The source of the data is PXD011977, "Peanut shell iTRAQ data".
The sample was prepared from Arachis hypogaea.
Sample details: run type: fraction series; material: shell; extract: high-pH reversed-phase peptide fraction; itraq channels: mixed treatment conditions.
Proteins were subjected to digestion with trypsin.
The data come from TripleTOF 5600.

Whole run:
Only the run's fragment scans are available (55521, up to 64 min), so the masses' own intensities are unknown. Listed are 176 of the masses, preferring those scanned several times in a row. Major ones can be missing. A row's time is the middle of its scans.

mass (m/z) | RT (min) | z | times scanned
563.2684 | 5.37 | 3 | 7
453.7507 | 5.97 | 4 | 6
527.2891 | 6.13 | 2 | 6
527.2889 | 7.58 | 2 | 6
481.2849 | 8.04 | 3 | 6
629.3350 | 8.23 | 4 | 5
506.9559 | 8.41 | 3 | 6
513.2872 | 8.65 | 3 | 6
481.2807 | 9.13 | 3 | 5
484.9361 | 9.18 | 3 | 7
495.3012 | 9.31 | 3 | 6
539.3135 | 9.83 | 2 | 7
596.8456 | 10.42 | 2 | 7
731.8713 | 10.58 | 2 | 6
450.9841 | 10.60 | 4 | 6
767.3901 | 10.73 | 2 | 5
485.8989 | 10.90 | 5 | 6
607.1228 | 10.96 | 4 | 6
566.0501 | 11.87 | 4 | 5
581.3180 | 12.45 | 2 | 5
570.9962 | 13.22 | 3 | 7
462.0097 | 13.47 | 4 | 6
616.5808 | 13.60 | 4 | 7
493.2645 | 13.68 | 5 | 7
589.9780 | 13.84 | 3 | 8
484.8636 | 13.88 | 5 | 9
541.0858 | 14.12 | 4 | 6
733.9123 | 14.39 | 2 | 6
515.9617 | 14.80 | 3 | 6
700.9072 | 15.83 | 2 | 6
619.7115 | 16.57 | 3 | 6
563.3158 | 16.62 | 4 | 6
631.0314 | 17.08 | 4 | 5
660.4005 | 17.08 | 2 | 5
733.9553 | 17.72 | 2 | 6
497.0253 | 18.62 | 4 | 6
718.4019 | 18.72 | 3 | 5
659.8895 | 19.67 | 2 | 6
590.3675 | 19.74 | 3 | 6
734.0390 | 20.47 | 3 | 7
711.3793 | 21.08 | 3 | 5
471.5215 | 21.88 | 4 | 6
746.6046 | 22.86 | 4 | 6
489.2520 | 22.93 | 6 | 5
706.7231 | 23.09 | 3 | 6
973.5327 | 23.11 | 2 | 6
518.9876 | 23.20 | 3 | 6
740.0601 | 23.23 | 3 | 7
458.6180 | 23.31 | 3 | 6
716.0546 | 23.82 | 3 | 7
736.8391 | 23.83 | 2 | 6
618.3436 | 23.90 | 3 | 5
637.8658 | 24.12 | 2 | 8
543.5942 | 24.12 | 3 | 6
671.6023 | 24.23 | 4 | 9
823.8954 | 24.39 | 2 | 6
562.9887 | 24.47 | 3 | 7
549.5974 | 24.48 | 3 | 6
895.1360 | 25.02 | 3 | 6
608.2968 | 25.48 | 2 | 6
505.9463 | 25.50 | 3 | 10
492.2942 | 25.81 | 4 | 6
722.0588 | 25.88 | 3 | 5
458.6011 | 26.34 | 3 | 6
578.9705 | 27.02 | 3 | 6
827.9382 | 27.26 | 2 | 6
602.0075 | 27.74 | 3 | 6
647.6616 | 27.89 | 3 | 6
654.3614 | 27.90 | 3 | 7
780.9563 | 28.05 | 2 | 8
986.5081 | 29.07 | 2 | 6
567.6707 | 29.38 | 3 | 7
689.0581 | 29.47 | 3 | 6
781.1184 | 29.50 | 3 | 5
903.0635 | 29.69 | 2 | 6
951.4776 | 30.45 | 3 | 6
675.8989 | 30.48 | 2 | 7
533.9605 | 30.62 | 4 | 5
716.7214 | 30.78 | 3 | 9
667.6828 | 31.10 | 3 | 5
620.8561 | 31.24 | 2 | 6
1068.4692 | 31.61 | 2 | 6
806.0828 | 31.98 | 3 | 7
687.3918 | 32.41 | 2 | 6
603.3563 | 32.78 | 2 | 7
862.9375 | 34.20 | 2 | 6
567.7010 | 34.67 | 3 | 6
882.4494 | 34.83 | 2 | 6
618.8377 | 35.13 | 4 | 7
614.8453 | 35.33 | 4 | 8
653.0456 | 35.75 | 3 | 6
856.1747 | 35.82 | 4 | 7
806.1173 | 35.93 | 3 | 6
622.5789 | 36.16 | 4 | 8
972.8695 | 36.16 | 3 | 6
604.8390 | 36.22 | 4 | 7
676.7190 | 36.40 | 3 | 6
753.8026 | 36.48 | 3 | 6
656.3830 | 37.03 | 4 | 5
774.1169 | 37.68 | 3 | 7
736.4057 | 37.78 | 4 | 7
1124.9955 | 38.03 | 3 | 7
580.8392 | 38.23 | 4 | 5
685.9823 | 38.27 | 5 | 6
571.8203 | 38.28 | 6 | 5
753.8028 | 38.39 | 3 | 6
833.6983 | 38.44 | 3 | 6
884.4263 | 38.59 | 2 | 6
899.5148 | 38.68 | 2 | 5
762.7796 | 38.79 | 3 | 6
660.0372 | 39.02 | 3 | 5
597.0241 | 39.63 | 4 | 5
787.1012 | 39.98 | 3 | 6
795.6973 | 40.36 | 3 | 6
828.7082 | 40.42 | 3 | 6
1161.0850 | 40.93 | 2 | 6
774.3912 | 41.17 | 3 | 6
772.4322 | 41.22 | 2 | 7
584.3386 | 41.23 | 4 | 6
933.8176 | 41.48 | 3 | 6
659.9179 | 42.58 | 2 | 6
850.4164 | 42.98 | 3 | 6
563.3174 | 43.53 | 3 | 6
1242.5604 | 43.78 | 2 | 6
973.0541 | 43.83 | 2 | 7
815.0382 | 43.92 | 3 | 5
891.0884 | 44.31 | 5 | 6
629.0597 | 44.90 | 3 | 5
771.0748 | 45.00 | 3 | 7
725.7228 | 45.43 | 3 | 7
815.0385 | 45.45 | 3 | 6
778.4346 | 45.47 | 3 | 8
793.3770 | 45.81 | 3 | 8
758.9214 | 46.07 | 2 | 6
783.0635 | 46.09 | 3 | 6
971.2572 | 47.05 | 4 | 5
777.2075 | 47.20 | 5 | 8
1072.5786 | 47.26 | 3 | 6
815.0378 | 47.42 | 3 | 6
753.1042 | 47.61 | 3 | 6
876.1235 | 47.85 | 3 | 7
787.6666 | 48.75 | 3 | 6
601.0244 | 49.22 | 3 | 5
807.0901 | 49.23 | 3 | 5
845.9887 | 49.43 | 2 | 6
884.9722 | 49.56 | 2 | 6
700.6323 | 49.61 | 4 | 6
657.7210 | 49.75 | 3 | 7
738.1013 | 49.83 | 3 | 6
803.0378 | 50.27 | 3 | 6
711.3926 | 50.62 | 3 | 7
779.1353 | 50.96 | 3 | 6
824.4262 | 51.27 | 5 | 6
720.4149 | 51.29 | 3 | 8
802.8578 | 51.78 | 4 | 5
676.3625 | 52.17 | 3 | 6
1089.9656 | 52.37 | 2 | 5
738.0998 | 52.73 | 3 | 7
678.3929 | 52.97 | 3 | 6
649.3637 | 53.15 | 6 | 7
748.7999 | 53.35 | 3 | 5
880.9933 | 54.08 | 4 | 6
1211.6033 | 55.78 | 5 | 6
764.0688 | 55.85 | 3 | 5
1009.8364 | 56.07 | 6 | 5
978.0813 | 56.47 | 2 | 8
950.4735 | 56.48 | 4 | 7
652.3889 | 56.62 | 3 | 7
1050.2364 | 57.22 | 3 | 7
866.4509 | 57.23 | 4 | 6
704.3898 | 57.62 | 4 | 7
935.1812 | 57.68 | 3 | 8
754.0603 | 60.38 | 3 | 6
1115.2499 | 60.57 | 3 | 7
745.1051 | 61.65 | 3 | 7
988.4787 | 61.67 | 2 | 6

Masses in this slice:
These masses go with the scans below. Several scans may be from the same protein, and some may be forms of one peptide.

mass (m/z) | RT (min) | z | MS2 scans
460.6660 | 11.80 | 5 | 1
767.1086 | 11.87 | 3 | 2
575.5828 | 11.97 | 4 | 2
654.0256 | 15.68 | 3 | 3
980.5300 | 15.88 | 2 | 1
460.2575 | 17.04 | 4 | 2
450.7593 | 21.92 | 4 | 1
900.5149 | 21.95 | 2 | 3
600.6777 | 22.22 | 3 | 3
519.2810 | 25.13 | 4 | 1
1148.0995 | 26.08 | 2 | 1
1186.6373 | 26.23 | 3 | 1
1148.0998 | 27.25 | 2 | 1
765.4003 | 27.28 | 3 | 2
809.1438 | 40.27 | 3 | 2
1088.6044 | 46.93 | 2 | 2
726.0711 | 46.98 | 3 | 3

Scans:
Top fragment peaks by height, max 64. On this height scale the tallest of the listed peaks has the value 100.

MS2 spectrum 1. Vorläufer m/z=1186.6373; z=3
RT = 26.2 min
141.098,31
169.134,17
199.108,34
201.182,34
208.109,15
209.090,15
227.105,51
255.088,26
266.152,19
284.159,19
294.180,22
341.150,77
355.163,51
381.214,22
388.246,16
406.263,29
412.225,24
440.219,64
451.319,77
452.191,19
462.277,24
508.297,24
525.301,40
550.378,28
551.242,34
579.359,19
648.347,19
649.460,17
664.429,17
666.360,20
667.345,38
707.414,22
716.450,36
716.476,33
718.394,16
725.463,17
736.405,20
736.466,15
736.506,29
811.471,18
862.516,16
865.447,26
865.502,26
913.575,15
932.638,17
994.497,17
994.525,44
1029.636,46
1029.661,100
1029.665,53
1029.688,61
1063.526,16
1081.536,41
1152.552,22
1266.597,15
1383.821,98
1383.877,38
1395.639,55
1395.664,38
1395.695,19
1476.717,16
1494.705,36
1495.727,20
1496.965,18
Identified fragments: 451.319 -> y1 +K[+304.2054], 550.378 -> y2 +V, 649.460 -> y3 +V, 1029.661 -> y7, 579.359 -> y8++ +Q, 1383.821 -> y10 +PE, 406.263 -> b1 +[+304.2054]-T, 736.405 -> b4 +TTQ, 865.447 -> b5 +E, 994.497 -> b6 +E, 1081.536 -> b7 +S, 1152.552 -> b8 +A, 1266.597 -> b9 +N, 1395.664 -> b10 +E, 1494.705 -> b11 +V, 718.394 -> b4-H2O, 1063.526 -> b7-H2O, 1476.717 -> b11-H2O, 284.159 -> int. PVS, 294.180 -> int. PPV, 355.163 -> int. QPE, 381.214 -> int. PPVS
Peptide call: [+304.2054]-TTTQEESANEVQPENVLPEQPPVSVVK[+304.2054]
Chance of being right: 99%
From: Protein SGT1 homolog (Ahy_B05g073887, A0A444YXB6)

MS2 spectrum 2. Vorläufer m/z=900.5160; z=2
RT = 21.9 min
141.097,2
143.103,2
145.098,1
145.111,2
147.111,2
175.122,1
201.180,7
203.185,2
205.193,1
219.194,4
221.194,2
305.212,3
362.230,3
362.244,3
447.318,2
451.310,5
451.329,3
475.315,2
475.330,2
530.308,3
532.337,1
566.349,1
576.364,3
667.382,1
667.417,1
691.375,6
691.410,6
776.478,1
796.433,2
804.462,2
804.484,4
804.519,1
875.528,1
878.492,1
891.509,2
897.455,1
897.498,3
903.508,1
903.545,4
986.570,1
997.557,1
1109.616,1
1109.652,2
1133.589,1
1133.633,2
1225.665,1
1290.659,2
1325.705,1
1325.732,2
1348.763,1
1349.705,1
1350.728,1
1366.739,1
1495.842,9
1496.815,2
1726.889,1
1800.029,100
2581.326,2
Identified fragments: 451.310 -> y1 +K[+304.2054], 566.349 -> y2 +D, 667.382 -> y3 +T, 796.433 -> y4 +E, 897.498 -> y5 +T, 1109.652 -> y7 +LV, 1325.705 -> y9 +TD, 362.230 -> b1 +[+304.2054]-G, 475.315 -> b2 +L, 576.364 -> b3 +T, 804.484 -> b5 +DL, 903.545 -> b6 +V, 1133.633 -> b8 +TE, 1349.705 -> b10 +TD, 986.570 -> b7-H2O, 447.318 -> a2, 776.478 -> a5, 891.509 -> p-H2O++, 305.212 -> intact tag
Peptide call: [+304.2054]-GLTDLVTETDK[+304.2054]
Chance of being right: 99%
From: Inositol-1-monophosphatase (Ahy_B03g066265, A0A445A3U1)

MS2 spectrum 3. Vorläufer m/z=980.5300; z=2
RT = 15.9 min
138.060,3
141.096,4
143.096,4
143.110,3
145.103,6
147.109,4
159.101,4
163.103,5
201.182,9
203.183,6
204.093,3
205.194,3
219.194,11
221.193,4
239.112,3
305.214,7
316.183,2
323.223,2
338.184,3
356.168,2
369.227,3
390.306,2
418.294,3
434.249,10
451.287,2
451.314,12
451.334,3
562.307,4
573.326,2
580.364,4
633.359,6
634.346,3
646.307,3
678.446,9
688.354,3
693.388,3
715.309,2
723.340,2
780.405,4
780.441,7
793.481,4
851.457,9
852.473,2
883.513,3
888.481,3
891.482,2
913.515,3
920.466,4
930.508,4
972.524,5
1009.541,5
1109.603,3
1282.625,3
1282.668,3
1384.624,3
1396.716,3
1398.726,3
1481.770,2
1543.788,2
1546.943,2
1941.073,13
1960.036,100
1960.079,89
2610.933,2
Identified fragments: 451.314 -> y1 +K[+304.2054], 678.446 -> y3 +NI, 793.481 -> y4 +D, 1109.603 -> y8, 1398.726 -> y11 +AFA, 434.249 -> b1 +[+304.2054]-E, 562.307 -> b2 +Q, 633.359 -> b3 +A, 780.405 -> b4 +F, 851.457 -> b5 +A, 1009.541 -> b7 +SA, 1282.625 -> b10 +SAD, 920.466 -> b6-H2O, 305.214 -> intact tag
Peptide call: [+304.2054]-EQAFASASADNIK[+304.2054]
Chance of being right: 99%
From: Uncharacterized protein (Ahy_B04g070281, A0A444ZG16)

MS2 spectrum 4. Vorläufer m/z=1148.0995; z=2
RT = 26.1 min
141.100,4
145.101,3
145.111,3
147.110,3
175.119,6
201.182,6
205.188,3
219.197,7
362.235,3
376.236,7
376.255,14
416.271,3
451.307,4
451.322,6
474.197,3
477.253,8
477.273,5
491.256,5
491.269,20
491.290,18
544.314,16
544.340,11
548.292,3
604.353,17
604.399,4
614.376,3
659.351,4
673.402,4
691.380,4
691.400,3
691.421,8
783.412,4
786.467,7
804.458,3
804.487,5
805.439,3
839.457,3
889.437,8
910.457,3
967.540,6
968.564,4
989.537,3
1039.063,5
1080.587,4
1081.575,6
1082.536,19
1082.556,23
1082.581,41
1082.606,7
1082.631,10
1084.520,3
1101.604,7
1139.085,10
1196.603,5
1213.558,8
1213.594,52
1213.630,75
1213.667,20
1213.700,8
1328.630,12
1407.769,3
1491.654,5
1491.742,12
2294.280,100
Identified fragments: 175.119 -> y1 +R, 544.314 -> y4 +QIQ, 659.351 -> y5 +D, 889.437 -> y7 +TE, 1213.630 -> y10 +PQV, 1328.630 -> y11 +D, 376.255 -> b1 +[+304.2054]-A, 491.269 -> b2 +N[+0.9840], 604.353 -> b3 +L, 691.400 -> b4 +S, 804.487 -> b5 +I, 967.540 -> b6 +Y, 1082.556 -> b7 +D, 1196.603 -> y10-NH3, 786.467 -> b5-H2O, 1139.085 -> p-H2O++, 477.273 -> int. LSIY
Peptide call: [+304.2054]-AN[+0.9840]LSIYDPQVTEDQIQR
Chance of being right: 99%
From: UDP-glucose 6-dehydrogenase (Ahy_A04g017558, A0A445DBF2)

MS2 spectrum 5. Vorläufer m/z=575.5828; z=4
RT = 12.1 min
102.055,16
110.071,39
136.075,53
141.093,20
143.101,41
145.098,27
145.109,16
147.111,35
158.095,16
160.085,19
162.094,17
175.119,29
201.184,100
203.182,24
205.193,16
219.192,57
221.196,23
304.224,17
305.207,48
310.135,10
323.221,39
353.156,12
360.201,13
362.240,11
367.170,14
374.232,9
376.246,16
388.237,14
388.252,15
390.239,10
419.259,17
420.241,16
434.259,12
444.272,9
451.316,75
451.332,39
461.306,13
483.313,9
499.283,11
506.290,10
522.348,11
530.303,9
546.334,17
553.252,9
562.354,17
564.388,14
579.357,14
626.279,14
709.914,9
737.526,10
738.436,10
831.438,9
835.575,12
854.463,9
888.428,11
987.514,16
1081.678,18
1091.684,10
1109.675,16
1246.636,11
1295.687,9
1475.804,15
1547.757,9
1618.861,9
Identified fragments: 451.316 -> y1 +K[+304.2054], 737.526 -> b1 +[+304.2054]-K[+304.2054], 483.313 -> b3++ +VE, 1109.675 -> b5 +GS, 709.914 -> b8++ +PPD, 1475.804 -> b9 +G, 1091.684 -> b5-H2O, 546.334 -> b5-H2O++, 1081.678 -> a5, 102.055 -> imm E
Peptide call: [+304.2054]-K[+304.2054]VEGSPPDGMELK[+304.2054]
Chance of being right: 90%
From: Protein SGT1 homolog (Ahy_B05g073887, A0A444YXB6)

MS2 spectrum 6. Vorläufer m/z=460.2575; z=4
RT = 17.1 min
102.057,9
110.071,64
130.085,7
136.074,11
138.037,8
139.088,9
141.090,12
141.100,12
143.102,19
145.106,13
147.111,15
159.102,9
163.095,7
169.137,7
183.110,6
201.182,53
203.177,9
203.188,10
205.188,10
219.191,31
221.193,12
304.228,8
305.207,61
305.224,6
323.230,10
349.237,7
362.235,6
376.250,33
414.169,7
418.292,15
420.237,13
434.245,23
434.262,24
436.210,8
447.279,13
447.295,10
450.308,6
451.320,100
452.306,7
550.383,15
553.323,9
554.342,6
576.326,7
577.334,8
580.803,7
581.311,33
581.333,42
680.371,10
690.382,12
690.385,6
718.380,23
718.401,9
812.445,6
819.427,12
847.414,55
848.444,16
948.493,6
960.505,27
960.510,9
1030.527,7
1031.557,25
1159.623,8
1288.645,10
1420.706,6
Identified fragments: 451.320 -> y1 +K[+304.2054], 550.383 -> y2 +V, 434.262 -> b1 +[+304.2054]-E, 581.333 -> b2 +F, 718.380 -> b3 +H, 847.414 -> b4 +E, 960.510 -> b5 +L, 1031.557 -> b6 +A, 1159.623 -> b7 +Q, 1288.645 -> b8 +E, 553.323 -> a2, 690.385 -> a3, 819.427 -> a4, 102.057 -> imm E, 110.071 -> imm H
Peptide call: [+304.2054]-EFHELAQEVK[+304.2054]
Chance of being right: 90%
From: Fe2OG dioxygenase domain-containing protein (Ahy_B05g074052, A0A444YXU3)

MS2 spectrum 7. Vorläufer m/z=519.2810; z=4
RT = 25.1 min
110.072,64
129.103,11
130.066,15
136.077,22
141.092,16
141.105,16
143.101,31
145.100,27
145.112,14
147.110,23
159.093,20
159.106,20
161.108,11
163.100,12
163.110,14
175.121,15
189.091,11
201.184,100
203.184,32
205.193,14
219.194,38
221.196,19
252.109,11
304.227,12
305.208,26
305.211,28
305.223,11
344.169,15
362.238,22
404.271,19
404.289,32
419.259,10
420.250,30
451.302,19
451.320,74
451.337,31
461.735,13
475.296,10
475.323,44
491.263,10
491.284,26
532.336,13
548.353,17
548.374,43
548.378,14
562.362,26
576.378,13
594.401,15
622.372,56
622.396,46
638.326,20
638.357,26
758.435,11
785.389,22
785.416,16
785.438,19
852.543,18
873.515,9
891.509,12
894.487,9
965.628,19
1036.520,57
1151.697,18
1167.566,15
Identified fragments: 451.320 -> y1 +K[+304.2054], 362.238 -> b1 +[+304.2054]-G, 491.284 -> b2 +E, 638.357 -> b3 +F, 785.416 -> b4 +F, 461.735 -> b5++ +H, 1036.520 -> b6 +N, 1167.566 -> b7 +M, 562.362 -> y2-NH3, 110.072 -> imm H
Peptide call: [+304.2054]-GEFFHNMLSQQK[+304.2054]
Chance of being right: 99%
From: Uncharacterized protein (Ahy_B04g070281, A0A444ZG16)

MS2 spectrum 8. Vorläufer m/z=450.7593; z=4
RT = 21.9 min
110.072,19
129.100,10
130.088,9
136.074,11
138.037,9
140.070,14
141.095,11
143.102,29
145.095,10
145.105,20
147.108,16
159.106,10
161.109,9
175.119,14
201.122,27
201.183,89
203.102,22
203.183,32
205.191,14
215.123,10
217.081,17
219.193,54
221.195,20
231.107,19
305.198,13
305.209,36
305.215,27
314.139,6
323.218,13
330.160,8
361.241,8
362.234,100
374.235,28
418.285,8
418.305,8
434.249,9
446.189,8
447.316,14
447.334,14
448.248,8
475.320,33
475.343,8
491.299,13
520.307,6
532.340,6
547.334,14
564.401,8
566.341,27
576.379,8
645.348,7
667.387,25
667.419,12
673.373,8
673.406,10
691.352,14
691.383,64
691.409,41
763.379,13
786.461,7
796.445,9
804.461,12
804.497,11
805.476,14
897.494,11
The same neutral mass as scan 2, at another charge and at about the same time. Shared peaks include scan 2's b1, b2, y2, y3, y4 and y5.
Identified fragments: 566.341 -> y2 +DK[+304.2054], 667.387 -> y3 +T, 796.445 -> y4 +E, 897.494 -> y5 +T, 362.234 -> b1 +[+304.2054]-G, 475.320 -> b2 +L, 691.383 -> b4 +TD, 804.461 -> b5 +L, 673.373 -> b4-H2O, 786.461 -> b5-H2O, 447.316 -> a2, 305.209 -> intact tag
Peptide call: [+304.2054]-GLTDLVTETDK[+304.2054]
Chance of being right: 99%
From: Inositol-1-monophosphatase (Ahy_B03g066265, A0A445A3U1)

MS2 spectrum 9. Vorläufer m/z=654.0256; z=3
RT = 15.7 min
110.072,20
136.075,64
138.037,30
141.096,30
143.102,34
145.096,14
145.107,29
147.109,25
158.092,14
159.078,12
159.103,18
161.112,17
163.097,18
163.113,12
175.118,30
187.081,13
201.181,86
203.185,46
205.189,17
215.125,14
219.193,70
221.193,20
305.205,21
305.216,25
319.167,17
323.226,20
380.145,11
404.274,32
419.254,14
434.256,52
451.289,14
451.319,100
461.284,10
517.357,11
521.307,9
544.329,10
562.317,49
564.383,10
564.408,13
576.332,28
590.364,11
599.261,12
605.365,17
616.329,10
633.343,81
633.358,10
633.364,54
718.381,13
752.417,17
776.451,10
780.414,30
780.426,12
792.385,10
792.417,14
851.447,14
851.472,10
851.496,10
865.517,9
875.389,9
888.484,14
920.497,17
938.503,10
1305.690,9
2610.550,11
Same neutral mass as scan 3, in a different charge state and at about the same time. Shared peaks include that scan's b1, b2, b3, b4, b5 and y1.
Identified fragments: 451.319 -> y1 +K[+304.2054], 564.408 -> y2 +I, 434.256 -> b1 +[+304.2054]-E, 562.317 -> b2 +Q, 633.358 -> b3 +A, 780.414 -> b4 +F, 851.447 -> b5 +A, 938.503 -> b6 +S, 776.451 -> y4-NH3, 616.329 -> b3-NH3, 605.365 -> a3, 305.216 -> intact tag
Peptide call: [+304.2054]-EQAFASASADNIK[+304.2054]
Chance of being right: 99%
From: Uncharacterized protein (Ahy_B04g070281, A0A444ZG16)

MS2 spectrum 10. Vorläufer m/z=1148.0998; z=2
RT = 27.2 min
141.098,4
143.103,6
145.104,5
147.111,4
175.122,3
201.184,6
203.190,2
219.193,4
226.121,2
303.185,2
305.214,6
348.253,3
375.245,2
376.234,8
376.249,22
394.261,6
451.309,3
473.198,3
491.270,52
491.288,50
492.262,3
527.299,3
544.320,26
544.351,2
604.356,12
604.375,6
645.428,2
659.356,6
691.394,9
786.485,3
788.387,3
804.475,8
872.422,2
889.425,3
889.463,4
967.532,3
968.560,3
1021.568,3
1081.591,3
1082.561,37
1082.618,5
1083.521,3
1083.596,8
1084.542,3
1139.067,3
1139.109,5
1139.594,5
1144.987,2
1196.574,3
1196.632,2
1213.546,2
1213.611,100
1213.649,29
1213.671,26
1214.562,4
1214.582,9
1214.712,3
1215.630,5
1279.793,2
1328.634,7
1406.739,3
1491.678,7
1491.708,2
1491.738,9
Same precursor as scan 4. Recurring here: scan 4's b6, b7, y1, y4, y5, y7, y10 and y11.
Identified fragments: 175.122 -> y1 +R, 544.320 -> y4 +QIQ, 659.356 -> y5 +D, 788.387 -> y6 +E, 889.425 -> y7 +T, 1213.611 -> y10 +PQV, 1328.634 -> y11 +D, 1491.708 -> y12 +Y, 376.249 -> b1 +[+304.2054]-A, 491.270 -> b2 +N[+0.9840], 604.356 -> b3 +L, 691.394 -> b4 +S, 804.475 -> b5 +I, 967.532 -> b6 +Y, 1082.561 -> b7 +D, 1406.739 -> b10 +PQV, 527.299 -> y4-NH3, 872.422 -> y7-NH3, 1196.574 -> y10-NH3, 348.253 -> a1, 1139.067 -> p-H2O++, 1139.594 -> p-NH3++, 305.214 -> intact tag
Peptide call: [+304.2054]-AN[+0.9840]LSIYDPQVTEDQIQR
Chance of being right: 99%
From: UDP-glucose 6-dehydrogenase (Ahy_A04g017558, A0A445DBF2)

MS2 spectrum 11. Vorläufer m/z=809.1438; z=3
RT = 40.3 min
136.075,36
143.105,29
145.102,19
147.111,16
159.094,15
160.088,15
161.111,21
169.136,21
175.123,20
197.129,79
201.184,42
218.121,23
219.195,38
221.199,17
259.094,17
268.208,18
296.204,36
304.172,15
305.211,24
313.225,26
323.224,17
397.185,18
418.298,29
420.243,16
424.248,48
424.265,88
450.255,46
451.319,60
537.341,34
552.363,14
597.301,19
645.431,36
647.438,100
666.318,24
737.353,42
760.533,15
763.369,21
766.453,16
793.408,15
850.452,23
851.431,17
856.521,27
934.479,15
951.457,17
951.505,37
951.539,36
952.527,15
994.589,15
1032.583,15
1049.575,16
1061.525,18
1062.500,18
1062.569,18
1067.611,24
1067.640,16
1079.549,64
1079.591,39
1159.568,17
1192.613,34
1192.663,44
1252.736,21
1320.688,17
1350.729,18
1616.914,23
Identified fragments: 451.319 -> y1 +K[+304.2054], 647.438 -> y3 +PV, 760.533 -> y4 +I, 418.298 -> b1 +[+304.2054]-L, 645.431 -> b3 +LN, 856.521 -> b5 +PN, 1067.611 -> b7 +PN, 1350.729 -> b10 +PEG, 305.211 -> intact tag
Peptide call: [+304.2054]-LLNPNPNPEGMLAIPVK[+304.2054]
Chance of being right: 99%
From: BRO1 domain-containing protein (Ahy_A02g009722, A0A445EHW1)

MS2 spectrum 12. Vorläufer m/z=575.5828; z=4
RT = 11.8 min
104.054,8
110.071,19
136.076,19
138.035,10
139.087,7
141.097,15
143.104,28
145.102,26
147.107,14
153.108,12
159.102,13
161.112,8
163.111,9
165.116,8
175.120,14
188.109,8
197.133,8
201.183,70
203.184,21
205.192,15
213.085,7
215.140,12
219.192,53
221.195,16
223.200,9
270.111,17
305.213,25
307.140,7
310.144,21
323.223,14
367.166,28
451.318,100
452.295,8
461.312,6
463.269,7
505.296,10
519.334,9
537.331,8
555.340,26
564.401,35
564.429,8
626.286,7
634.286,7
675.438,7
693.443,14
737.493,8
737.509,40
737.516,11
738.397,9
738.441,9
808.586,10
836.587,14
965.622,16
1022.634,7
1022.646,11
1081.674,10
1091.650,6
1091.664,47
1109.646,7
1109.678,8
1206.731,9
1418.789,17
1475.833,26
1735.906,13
The same precursor as scan 5 and at about the same time. The peaks in common include that scan's b1, b5, b9 and y1.
Identified fragments: 451.318 -> y1 +K[+304.2054], 564.401 -> y2 +L, 693.443 -> y3 +E, 737.516 -> b1 +[+304.2054]-K[+304.2054], 836.587 -> b2 +V, 965.622 -> b3 +E, 1022.646 -> b4 +G, 1109.678 -> b5 +S, 555.340 -> b5++, 1206.731 -> b6 +P, 1418.789 -> b8 +PD, 1475.833 -> b9 +G, 1735.906 -> b11 +ME, 675.438 -> y3-H2O, 1091.664 -> b5-H2O, 808.586 -> a2, 270.111 -> int. PDG, 104.054 -> imm M, 305.213 -> intact tag
Peptide call: [+304.2054]-K[+304.2054]VEGSPPDGMELK[+304.2054]
Chance of being right: 99%
From: Protein SGT1 homolog (Ahy_B05g073887, A0A444YXB6)

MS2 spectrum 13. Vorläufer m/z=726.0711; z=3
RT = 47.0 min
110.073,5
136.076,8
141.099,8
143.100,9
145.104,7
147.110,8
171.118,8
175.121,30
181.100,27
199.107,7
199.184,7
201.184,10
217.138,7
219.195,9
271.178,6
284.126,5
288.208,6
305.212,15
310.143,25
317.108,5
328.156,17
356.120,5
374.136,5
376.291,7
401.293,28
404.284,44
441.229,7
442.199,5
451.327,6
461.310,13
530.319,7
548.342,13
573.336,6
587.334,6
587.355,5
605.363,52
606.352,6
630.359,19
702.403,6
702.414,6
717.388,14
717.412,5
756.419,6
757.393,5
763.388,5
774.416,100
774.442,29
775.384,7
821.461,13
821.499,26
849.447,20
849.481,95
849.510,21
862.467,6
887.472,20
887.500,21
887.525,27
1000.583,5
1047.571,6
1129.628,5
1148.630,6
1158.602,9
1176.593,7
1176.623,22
Identified fragments: 175.121 -> y1 +R, 288.208 -> y2 +L, 401.293 -> y3 +L, 573.336 -> y5 +GD, 630.359 -> y6 +G, 717.388 -> y7 +S, 774.416 -> y8 +G, 887.500 -> y9 +L, 1000.583 -> y10 +I, 1129.628 -> y11 +E, 404.284 -> b1 +[+304.2054]-V, 461.310 -> b2 +G, 548.342 -> b3 +S, 605.363 -> b4 +G, 702.414 -> b5 +P, 849.481 -> b6 +F, 1047.571 -> b8 +PT, 1176.623 -> b9 +E, 271.178 -> y2-NH3, 756.419 -> y8-H2O, 757.393 -> y8-NH3, 849.447 -> y17-H2O++, 530.319 -> b3-H2O, 587.355 -> b4-H2O, 1158.602 -> b9-H2O, 376.291 -> a1, 1148.630 -> a9, 305.212 -> intact tag
Peptide call: [+304.2054]-VGSGPFPTEILGSGGDLLR
Chance of being right: 75%

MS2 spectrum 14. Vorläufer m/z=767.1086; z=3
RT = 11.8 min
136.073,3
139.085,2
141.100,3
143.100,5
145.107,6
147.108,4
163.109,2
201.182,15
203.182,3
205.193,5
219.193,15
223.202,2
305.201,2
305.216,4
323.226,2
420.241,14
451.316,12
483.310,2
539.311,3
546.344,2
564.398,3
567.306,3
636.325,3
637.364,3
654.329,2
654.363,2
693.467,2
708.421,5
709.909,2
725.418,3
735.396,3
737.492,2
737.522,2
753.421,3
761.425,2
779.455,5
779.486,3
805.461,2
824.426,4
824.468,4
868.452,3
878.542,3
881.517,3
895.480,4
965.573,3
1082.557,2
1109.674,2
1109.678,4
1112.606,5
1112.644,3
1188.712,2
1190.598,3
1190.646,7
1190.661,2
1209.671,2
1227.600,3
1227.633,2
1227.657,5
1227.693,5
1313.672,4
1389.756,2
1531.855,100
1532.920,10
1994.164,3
The same neutral mass as scan 5, in a different charge state and at about the same time. The peaks in common include that scan's b1, b3++, b5, b8++ and y1.
Identified fragments: 451.316 -> y1 +K[+304.2054], 564.398 -> y2 +L, 881.517 -> y5 +GME, 1190.646 -> y8 +PPD, 737.522 -> b1 +[+304.2054]-K[+304.2054], 483.310 -> b3++ +VE, 1109.678 -> b5 +GS, 709.909 -> b8++ +PPD, 868.452 -> b11++ +GME, 546.344 -> b5-H2O++, 1188.712 -> b6-H2O, 761.425 -> p-NH3+++
Peptide call: [+304.2054]-K[+304.2054]VEGSPPDGMELK[+304.2054]
Chance of being right: 90%
From: Protein SGT1 homolog (Ahy_B05g073887, A0A444YXB6)

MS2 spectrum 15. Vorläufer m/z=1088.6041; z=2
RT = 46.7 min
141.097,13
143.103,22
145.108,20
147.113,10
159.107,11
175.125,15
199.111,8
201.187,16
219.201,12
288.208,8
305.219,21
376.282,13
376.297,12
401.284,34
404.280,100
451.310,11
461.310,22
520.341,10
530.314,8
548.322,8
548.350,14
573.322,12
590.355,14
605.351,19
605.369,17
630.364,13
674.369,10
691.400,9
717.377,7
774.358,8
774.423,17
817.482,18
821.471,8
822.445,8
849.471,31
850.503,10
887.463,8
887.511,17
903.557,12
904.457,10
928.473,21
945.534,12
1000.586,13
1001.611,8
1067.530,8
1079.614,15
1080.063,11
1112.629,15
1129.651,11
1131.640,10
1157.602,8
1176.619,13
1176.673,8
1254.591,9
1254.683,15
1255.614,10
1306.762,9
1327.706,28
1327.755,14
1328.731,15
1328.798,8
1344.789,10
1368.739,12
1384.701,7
Identified fragments: 288.208 -> y2 +LR, 401.284 -> y3 +L, 630.364 -> y6 +GGD, 717.377 -> y7 +S, 774.423 -> y8 +G, 887.511 -> y9 +L, 1000.586 -> y10 +I, 1327.706 -> y13 +PTE, 404.280 -> b1 +[+304.2054]-V, 461.310 -> b2 +G, 605.351 -> b4 +SG, 849.471 -> b6 +PF, 1176.619 -> b9 +PTE, 530.314 -> b3-H2O, 376.282 -> a1, 520.341 -> a3, 1079.614 -> p-H2O++
Peptide call: [+304.2054]-VGSGPFPTEILGSGGDLLR
Chance of being right: 75%

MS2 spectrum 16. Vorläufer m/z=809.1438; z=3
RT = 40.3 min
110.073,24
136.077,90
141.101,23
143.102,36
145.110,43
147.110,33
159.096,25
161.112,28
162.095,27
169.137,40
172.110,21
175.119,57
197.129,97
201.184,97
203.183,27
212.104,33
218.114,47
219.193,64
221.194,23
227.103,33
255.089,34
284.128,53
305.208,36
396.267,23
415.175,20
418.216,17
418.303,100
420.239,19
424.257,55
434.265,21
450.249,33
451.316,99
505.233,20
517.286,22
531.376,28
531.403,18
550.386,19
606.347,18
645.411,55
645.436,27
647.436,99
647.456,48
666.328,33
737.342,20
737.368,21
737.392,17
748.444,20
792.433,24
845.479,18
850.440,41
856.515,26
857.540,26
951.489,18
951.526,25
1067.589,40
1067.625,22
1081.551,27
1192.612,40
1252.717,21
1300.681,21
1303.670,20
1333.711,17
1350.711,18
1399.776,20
The same precursor as scan 11 and at about the same time. The peaks in common include that scan's b1, b3, b5, b7, b10, y1 and y3.
Identified fragments: 451.316 -> y1 +K[+304.2054], 550.386 -> y2 +V, 647.436 -> y3 +P, 418.303 -> b1 +[+304.2054]-L, 531.376 -> b2 +L, 645.436 -> b3 +N, 856.515 -> b5 +PN, 1067.625 -> b7 +PN, 1350.711 -> b10 +PEG, 1333.711 -> b10-NH3, 305.208 -> intact tag
Peptide call: [+304.2054]-LLNPNPNPEGMLAIPVK[+304.2054]
Chance of being right: 99%
From: BRO1 domain-containing protein (Ahy_A02g009722, A0A445EHW1)

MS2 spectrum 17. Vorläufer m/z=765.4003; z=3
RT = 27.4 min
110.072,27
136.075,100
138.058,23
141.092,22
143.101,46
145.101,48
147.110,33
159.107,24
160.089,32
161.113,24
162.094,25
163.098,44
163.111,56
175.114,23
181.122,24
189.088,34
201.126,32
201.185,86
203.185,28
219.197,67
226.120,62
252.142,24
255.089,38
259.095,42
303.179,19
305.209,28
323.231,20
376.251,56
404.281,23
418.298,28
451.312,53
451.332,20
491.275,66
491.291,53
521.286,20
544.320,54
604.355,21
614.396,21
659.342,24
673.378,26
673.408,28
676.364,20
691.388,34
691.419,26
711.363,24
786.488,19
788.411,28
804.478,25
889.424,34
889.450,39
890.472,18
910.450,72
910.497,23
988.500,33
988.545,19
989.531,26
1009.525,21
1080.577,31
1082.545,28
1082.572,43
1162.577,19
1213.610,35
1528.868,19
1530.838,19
Compared with scan 4, this peptide measures about 1.01 Da lighter. Shared peaks include scan 4's b1, y4, y5, y7 and y10.
Identified fragments: 303.179 -> y2 +QR, 544.320 -> y4 +QI, 659.342 -> y5 +D, 889.450 -> y7 +TE, 988.500 -> y8 +V, 1213.610 -> y10 +PQ, 376.251 -> b1 +[+304.2054]-A, 673.378 -> b4-NH3, 136.075 -> imm Y
Peptide call: [+304.2054]-ANLSIYDPQVTEDQIQR
Chance of being right: 90%
From: UDP-glucose 6-dehydrogenase (Ahy_A04g017558, A0A445DBF2)

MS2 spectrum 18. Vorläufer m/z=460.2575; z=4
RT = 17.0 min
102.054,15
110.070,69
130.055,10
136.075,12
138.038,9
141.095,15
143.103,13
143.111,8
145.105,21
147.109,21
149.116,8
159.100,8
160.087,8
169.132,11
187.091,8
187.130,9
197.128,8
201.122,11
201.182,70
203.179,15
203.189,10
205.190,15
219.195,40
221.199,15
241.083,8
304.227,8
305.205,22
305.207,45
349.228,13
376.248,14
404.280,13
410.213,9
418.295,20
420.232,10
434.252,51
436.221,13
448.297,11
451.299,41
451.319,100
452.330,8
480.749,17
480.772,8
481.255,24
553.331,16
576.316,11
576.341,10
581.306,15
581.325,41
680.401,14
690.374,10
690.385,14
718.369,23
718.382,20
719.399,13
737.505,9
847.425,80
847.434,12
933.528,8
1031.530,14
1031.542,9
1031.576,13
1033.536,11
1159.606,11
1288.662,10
Same precursor as scan 6 and at about the same time. The peaks in common include scan 6's b1, b2, b3, b4, b6, b7, b8 and y1.
Identified fragments: 451.319 -> y1 +K[+304.2054], 434.252 -> b1 +[+304.2054]-E, 581.325 -> b2 +F, 718.382 -> b3 +H, 847.425 -> b4 +E, 1031.542 -> b6 +LA, 1159.606 -> b7 +Q, 1288.662 -> b8 +E, 553.331 -> a2, 690.385 -> a3, 102.054 -> imm E, 110.070 -> imm H
Peptide call: [+304.2054]-EFHELAQEVK[+304.2054]
Chance of being right: 90%
From: Fe2OG dioxygenase domain-containing protein (Ahy_B05g074052, A0A444YXU3)

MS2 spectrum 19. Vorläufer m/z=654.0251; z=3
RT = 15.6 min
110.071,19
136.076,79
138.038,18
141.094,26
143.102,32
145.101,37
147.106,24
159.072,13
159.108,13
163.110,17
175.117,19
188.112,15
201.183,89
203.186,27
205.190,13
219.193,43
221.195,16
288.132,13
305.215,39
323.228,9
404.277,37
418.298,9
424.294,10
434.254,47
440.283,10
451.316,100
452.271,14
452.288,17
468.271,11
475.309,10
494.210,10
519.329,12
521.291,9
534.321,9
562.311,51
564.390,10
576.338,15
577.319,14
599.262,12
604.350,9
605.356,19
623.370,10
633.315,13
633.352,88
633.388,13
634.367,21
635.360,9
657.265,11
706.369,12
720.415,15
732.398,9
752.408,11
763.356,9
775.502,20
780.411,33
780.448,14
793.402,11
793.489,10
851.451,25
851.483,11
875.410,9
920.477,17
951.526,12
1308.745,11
Same precursor as scan 9 and at about the same time. The peaks in common include that scan's b1, b2, b3, b4, b5 and y1.
Identified fragments: 451.316 -> y1 +K[+304.2054], 951.526 -> y6, 434.254 -> b1 +[+304.2054]-E, 562.311 -> b2 +Q, 633.352 -> b3 +A, 780.411 -> b4 +F, 851.451 -> b5 +A, 920.477 -> b6-H2O, 534.321 -> a2, 605.356 -> a3
Peptide call: [+304.2054]-EQAFASASADNIK[+304.2054]
Chance of being right: 99%
From: Uncharacterized protein (Ahy_B04g070281, A0A444ZG16)

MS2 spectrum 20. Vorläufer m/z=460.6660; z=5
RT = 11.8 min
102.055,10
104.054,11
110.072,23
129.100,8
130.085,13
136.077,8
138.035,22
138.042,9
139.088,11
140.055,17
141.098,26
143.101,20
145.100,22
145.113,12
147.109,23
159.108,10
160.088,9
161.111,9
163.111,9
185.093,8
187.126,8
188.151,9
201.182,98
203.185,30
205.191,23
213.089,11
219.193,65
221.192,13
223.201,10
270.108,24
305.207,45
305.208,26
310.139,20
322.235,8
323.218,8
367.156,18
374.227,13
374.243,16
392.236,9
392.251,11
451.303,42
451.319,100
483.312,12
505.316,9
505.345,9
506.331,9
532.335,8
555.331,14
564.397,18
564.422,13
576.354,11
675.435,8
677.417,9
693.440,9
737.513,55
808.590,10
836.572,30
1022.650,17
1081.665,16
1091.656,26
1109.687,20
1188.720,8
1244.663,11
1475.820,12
The same neutral mass as scan 5, in a different charge state and at about the same time. Recurring here: scan 5's b1, b3++, b5, b9 and y1.
Identified fragments: 451.319 -> y1 +K[+304.2054], 564.397 -> y2 +L, 693.440 -> y3 +E, 737.513 -> b1 +[+304.2054]-K[+304.2054], 836.572 -> b2 +V, 483.312 -> b3++ +E, 1022.650 -> b4 +G, 1109.687 -> b5 +S, 555.331 -> b5++, 1475.820 -> b9, 675.435 -> y3-H2O, 1091.656 -> b5-H2O, 1188.720 -> b6-H2O, 808.590 -> a2, 270.108 -> int. PDG, 310.139 -> int. PPD, 367.156 -> int. PPDG, 102.055 -> imm E, 104.054 -> imm M, 305.208 -> intact tag
Peptide call: [+304.2054]-K[+304.2054]VEGSPPDGMELK[+304.2054]
Chance of being right: 99%
From: Protein SGT1 homolog (Ahy_B05g073887, A0A444YXB6)

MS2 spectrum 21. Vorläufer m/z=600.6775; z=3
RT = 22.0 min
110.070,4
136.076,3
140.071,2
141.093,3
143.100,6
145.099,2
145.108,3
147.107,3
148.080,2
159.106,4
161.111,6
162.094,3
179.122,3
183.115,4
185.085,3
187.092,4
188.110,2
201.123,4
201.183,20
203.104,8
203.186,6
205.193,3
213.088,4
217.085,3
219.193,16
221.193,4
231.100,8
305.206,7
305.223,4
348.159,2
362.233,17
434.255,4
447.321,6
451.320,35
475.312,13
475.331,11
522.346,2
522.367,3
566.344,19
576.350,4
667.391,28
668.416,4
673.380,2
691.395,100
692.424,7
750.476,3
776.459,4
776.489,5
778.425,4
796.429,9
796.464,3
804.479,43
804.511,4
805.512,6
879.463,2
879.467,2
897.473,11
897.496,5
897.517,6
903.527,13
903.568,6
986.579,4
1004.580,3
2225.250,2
The same neutral mass as scan 8, in a different charge state and at about the same time. The peaks in common include that scan's b1, b2, b4, b5, y2, y3 and y4.
Identified fragments: 451.320 -> y1 +K[+304.2054], 566.344 -> y2 +D, 667.391 -> y3 +T, 796.429 -> y4 +E, 897.473 -> y5 +T, 362.233 -> b1 +[+304.2054]-G, 475.312 -> b2 +L, 691.395 -> b4 +TD, 804.479 -> b5 +L, 903.527 -> b6 +V, 1004.580 -> b7 +T, 778.425 -> y4-H2O, 879.467 -> y5-H2O, 673.380 -> b4-H2O, 986.579 -> b7-H2O, 447.321 -> a2, 201.123 -> int. VT
Peptide call: [+304.2054]-GLTDLVTETDK[+304.2054]
Chance of being right: 99%
From: Inositol-1-monophosphatase (Ahy_B03g066265, A0A445A3U1)

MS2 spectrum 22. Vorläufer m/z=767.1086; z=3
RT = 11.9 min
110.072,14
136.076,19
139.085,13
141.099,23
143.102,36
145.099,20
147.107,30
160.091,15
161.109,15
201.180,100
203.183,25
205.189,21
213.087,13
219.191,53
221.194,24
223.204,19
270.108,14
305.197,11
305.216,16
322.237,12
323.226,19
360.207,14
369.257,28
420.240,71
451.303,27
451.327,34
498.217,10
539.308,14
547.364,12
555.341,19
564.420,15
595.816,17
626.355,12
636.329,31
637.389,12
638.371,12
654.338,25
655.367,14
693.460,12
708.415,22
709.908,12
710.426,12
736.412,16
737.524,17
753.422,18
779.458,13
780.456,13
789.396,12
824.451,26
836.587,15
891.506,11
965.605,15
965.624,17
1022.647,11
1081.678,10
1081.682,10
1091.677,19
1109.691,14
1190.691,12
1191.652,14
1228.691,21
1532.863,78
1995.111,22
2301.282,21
Same precursor as scan 14 and at about the same time. The peaks in common include scan 14's b1, b5, b8++ and y1.
Identified fragments: 451.327 -> y1 +K[+304.2054], 595.816 -> y8++, 737.524 -> b1 +[+304.2054]-K[+304.2054], 369.257 -> b1++, 836.587 -> b2 +V, 965.624 -> b3 +E, 1022.647 -> b4 +G, 1109.691 -> b5 +S, 555.341 -> b5++, 709.908 -> b8++ +PPD, 1091.677 -> b5-H2O, 1081.682 -> a5
Peptide call: [+304.2054]-K[+304.2054]VEGSPPDGMELK[+304.2054]
Chance of being right: 99%
From: Protein SGT1 homolog (Ahy_B05g073887, A0A444YXB6)

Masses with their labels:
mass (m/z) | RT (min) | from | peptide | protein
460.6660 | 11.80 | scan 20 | [+304.2054]-K[+304.2054]VEGSPPDGMELK[+304.2054] | Protein SGT1 homolog (A0A444YXB6)
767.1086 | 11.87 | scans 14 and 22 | [+304.2054]-K[+304.2054]VEGSPPDGMELK[+304.2054] | Protein SGT1 homolog (A0A444YXB6)
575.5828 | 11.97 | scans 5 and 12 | [+304.2054]-K[+304.2054]VEGSPPDGMELK[+304.2054] | Protein SGT1 homolog (A0A444YXB6)
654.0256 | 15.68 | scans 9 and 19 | [+304.2054]-EQAFASASADNIK[+304.2054] | Uncharacterized protein (A0A444ZG16)
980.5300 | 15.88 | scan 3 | [+304.2054]-EQAFASASADNIK[+304.2054] | Uncharacterized protein (A0A444ZG16)
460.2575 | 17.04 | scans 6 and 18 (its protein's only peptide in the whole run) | [+304.2054]-EFHELAQEVK[+304.2054] | Fe2OG dioxygenase domain-containing protein (A0A444YXU3) (rests on one peptide)
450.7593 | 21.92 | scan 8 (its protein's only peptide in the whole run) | [+304.2054]-GLTDLVTETDK[+304.2054] | Inositol-1-monophosphatase (A0A445A3U1) (rests on one peptide)
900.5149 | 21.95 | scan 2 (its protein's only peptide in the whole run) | [+304.2054]-GLTDLVTETDK[+304.2054] | Inositol-1-monophosphatase (A0A445A3U1) (rests on one peptide)
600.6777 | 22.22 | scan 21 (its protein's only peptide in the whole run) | [+304.2054]-GLTDLVTETDK[+304.2054] | Inositol-1-monophosphatase (A0A445A3U1) (rests on one peptide)
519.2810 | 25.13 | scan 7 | [+304.2054]-GEFFHNMLSQQK[+304.2054] | Uncharacterized protein (A0A444ZG16)
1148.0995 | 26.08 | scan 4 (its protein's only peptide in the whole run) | [+304.2054]-AN[+0.9840]LSIYDPQVTEDQIQR | UDP-glucose 6-dehydrogenase (A0A445DBF2) (rests on one peptide)
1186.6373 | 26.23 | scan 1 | [+304.2054]-TTTQEESANEVQPENVLPEQPPVSVVK[+304.2054] | Protein SGT1 homolog (A0A444YXB6)
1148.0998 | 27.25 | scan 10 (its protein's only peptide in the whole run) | [+304.2054]-AN[+0.9840]LSIYDPQVTEDQIQR | UDP-glucose 6-dehydrogenase (A0A445DBF2) (rests on one peptide)
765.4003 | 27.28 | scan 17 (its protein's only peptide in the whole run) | [+304.2054]-ANLSIYDPQVTEDQIQR | UDP-glucose 6-dehydrogenase (A0A445DBF2) (rests on one peptide)
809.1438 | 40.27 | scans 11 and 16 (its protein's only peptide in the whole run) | [+304.2054]-LLNPNPNPEGMLAIPVK[+304.2054] | BRO1 domain-containing protein (A0A445EHW1) (rests on one peptide)
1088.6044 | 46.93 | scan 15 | [+304.2054]-VGSGPFPTEILGSGGDLLR (uncertain) | -
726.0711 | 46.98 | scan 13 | [+304.2054]-VGSGPFPTEILGSGGDLLR (uncertain) | -

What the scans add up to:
- Scans 1, 5, 12, 14, 20 and 22: 2 peptides of Protein SGT1 homolog (Ahy_B05g073887, A0A444YXB6). These scans cover residues 130-156 and 352-364 of its 368 residues.
- Scans 3, 7, 9 and 19: 2 peptides of Uncharacterized protein (Ahy_B04g070281, A0A444ZG16). These scans cover residues 357-369 and 376-387 of its 487 residues.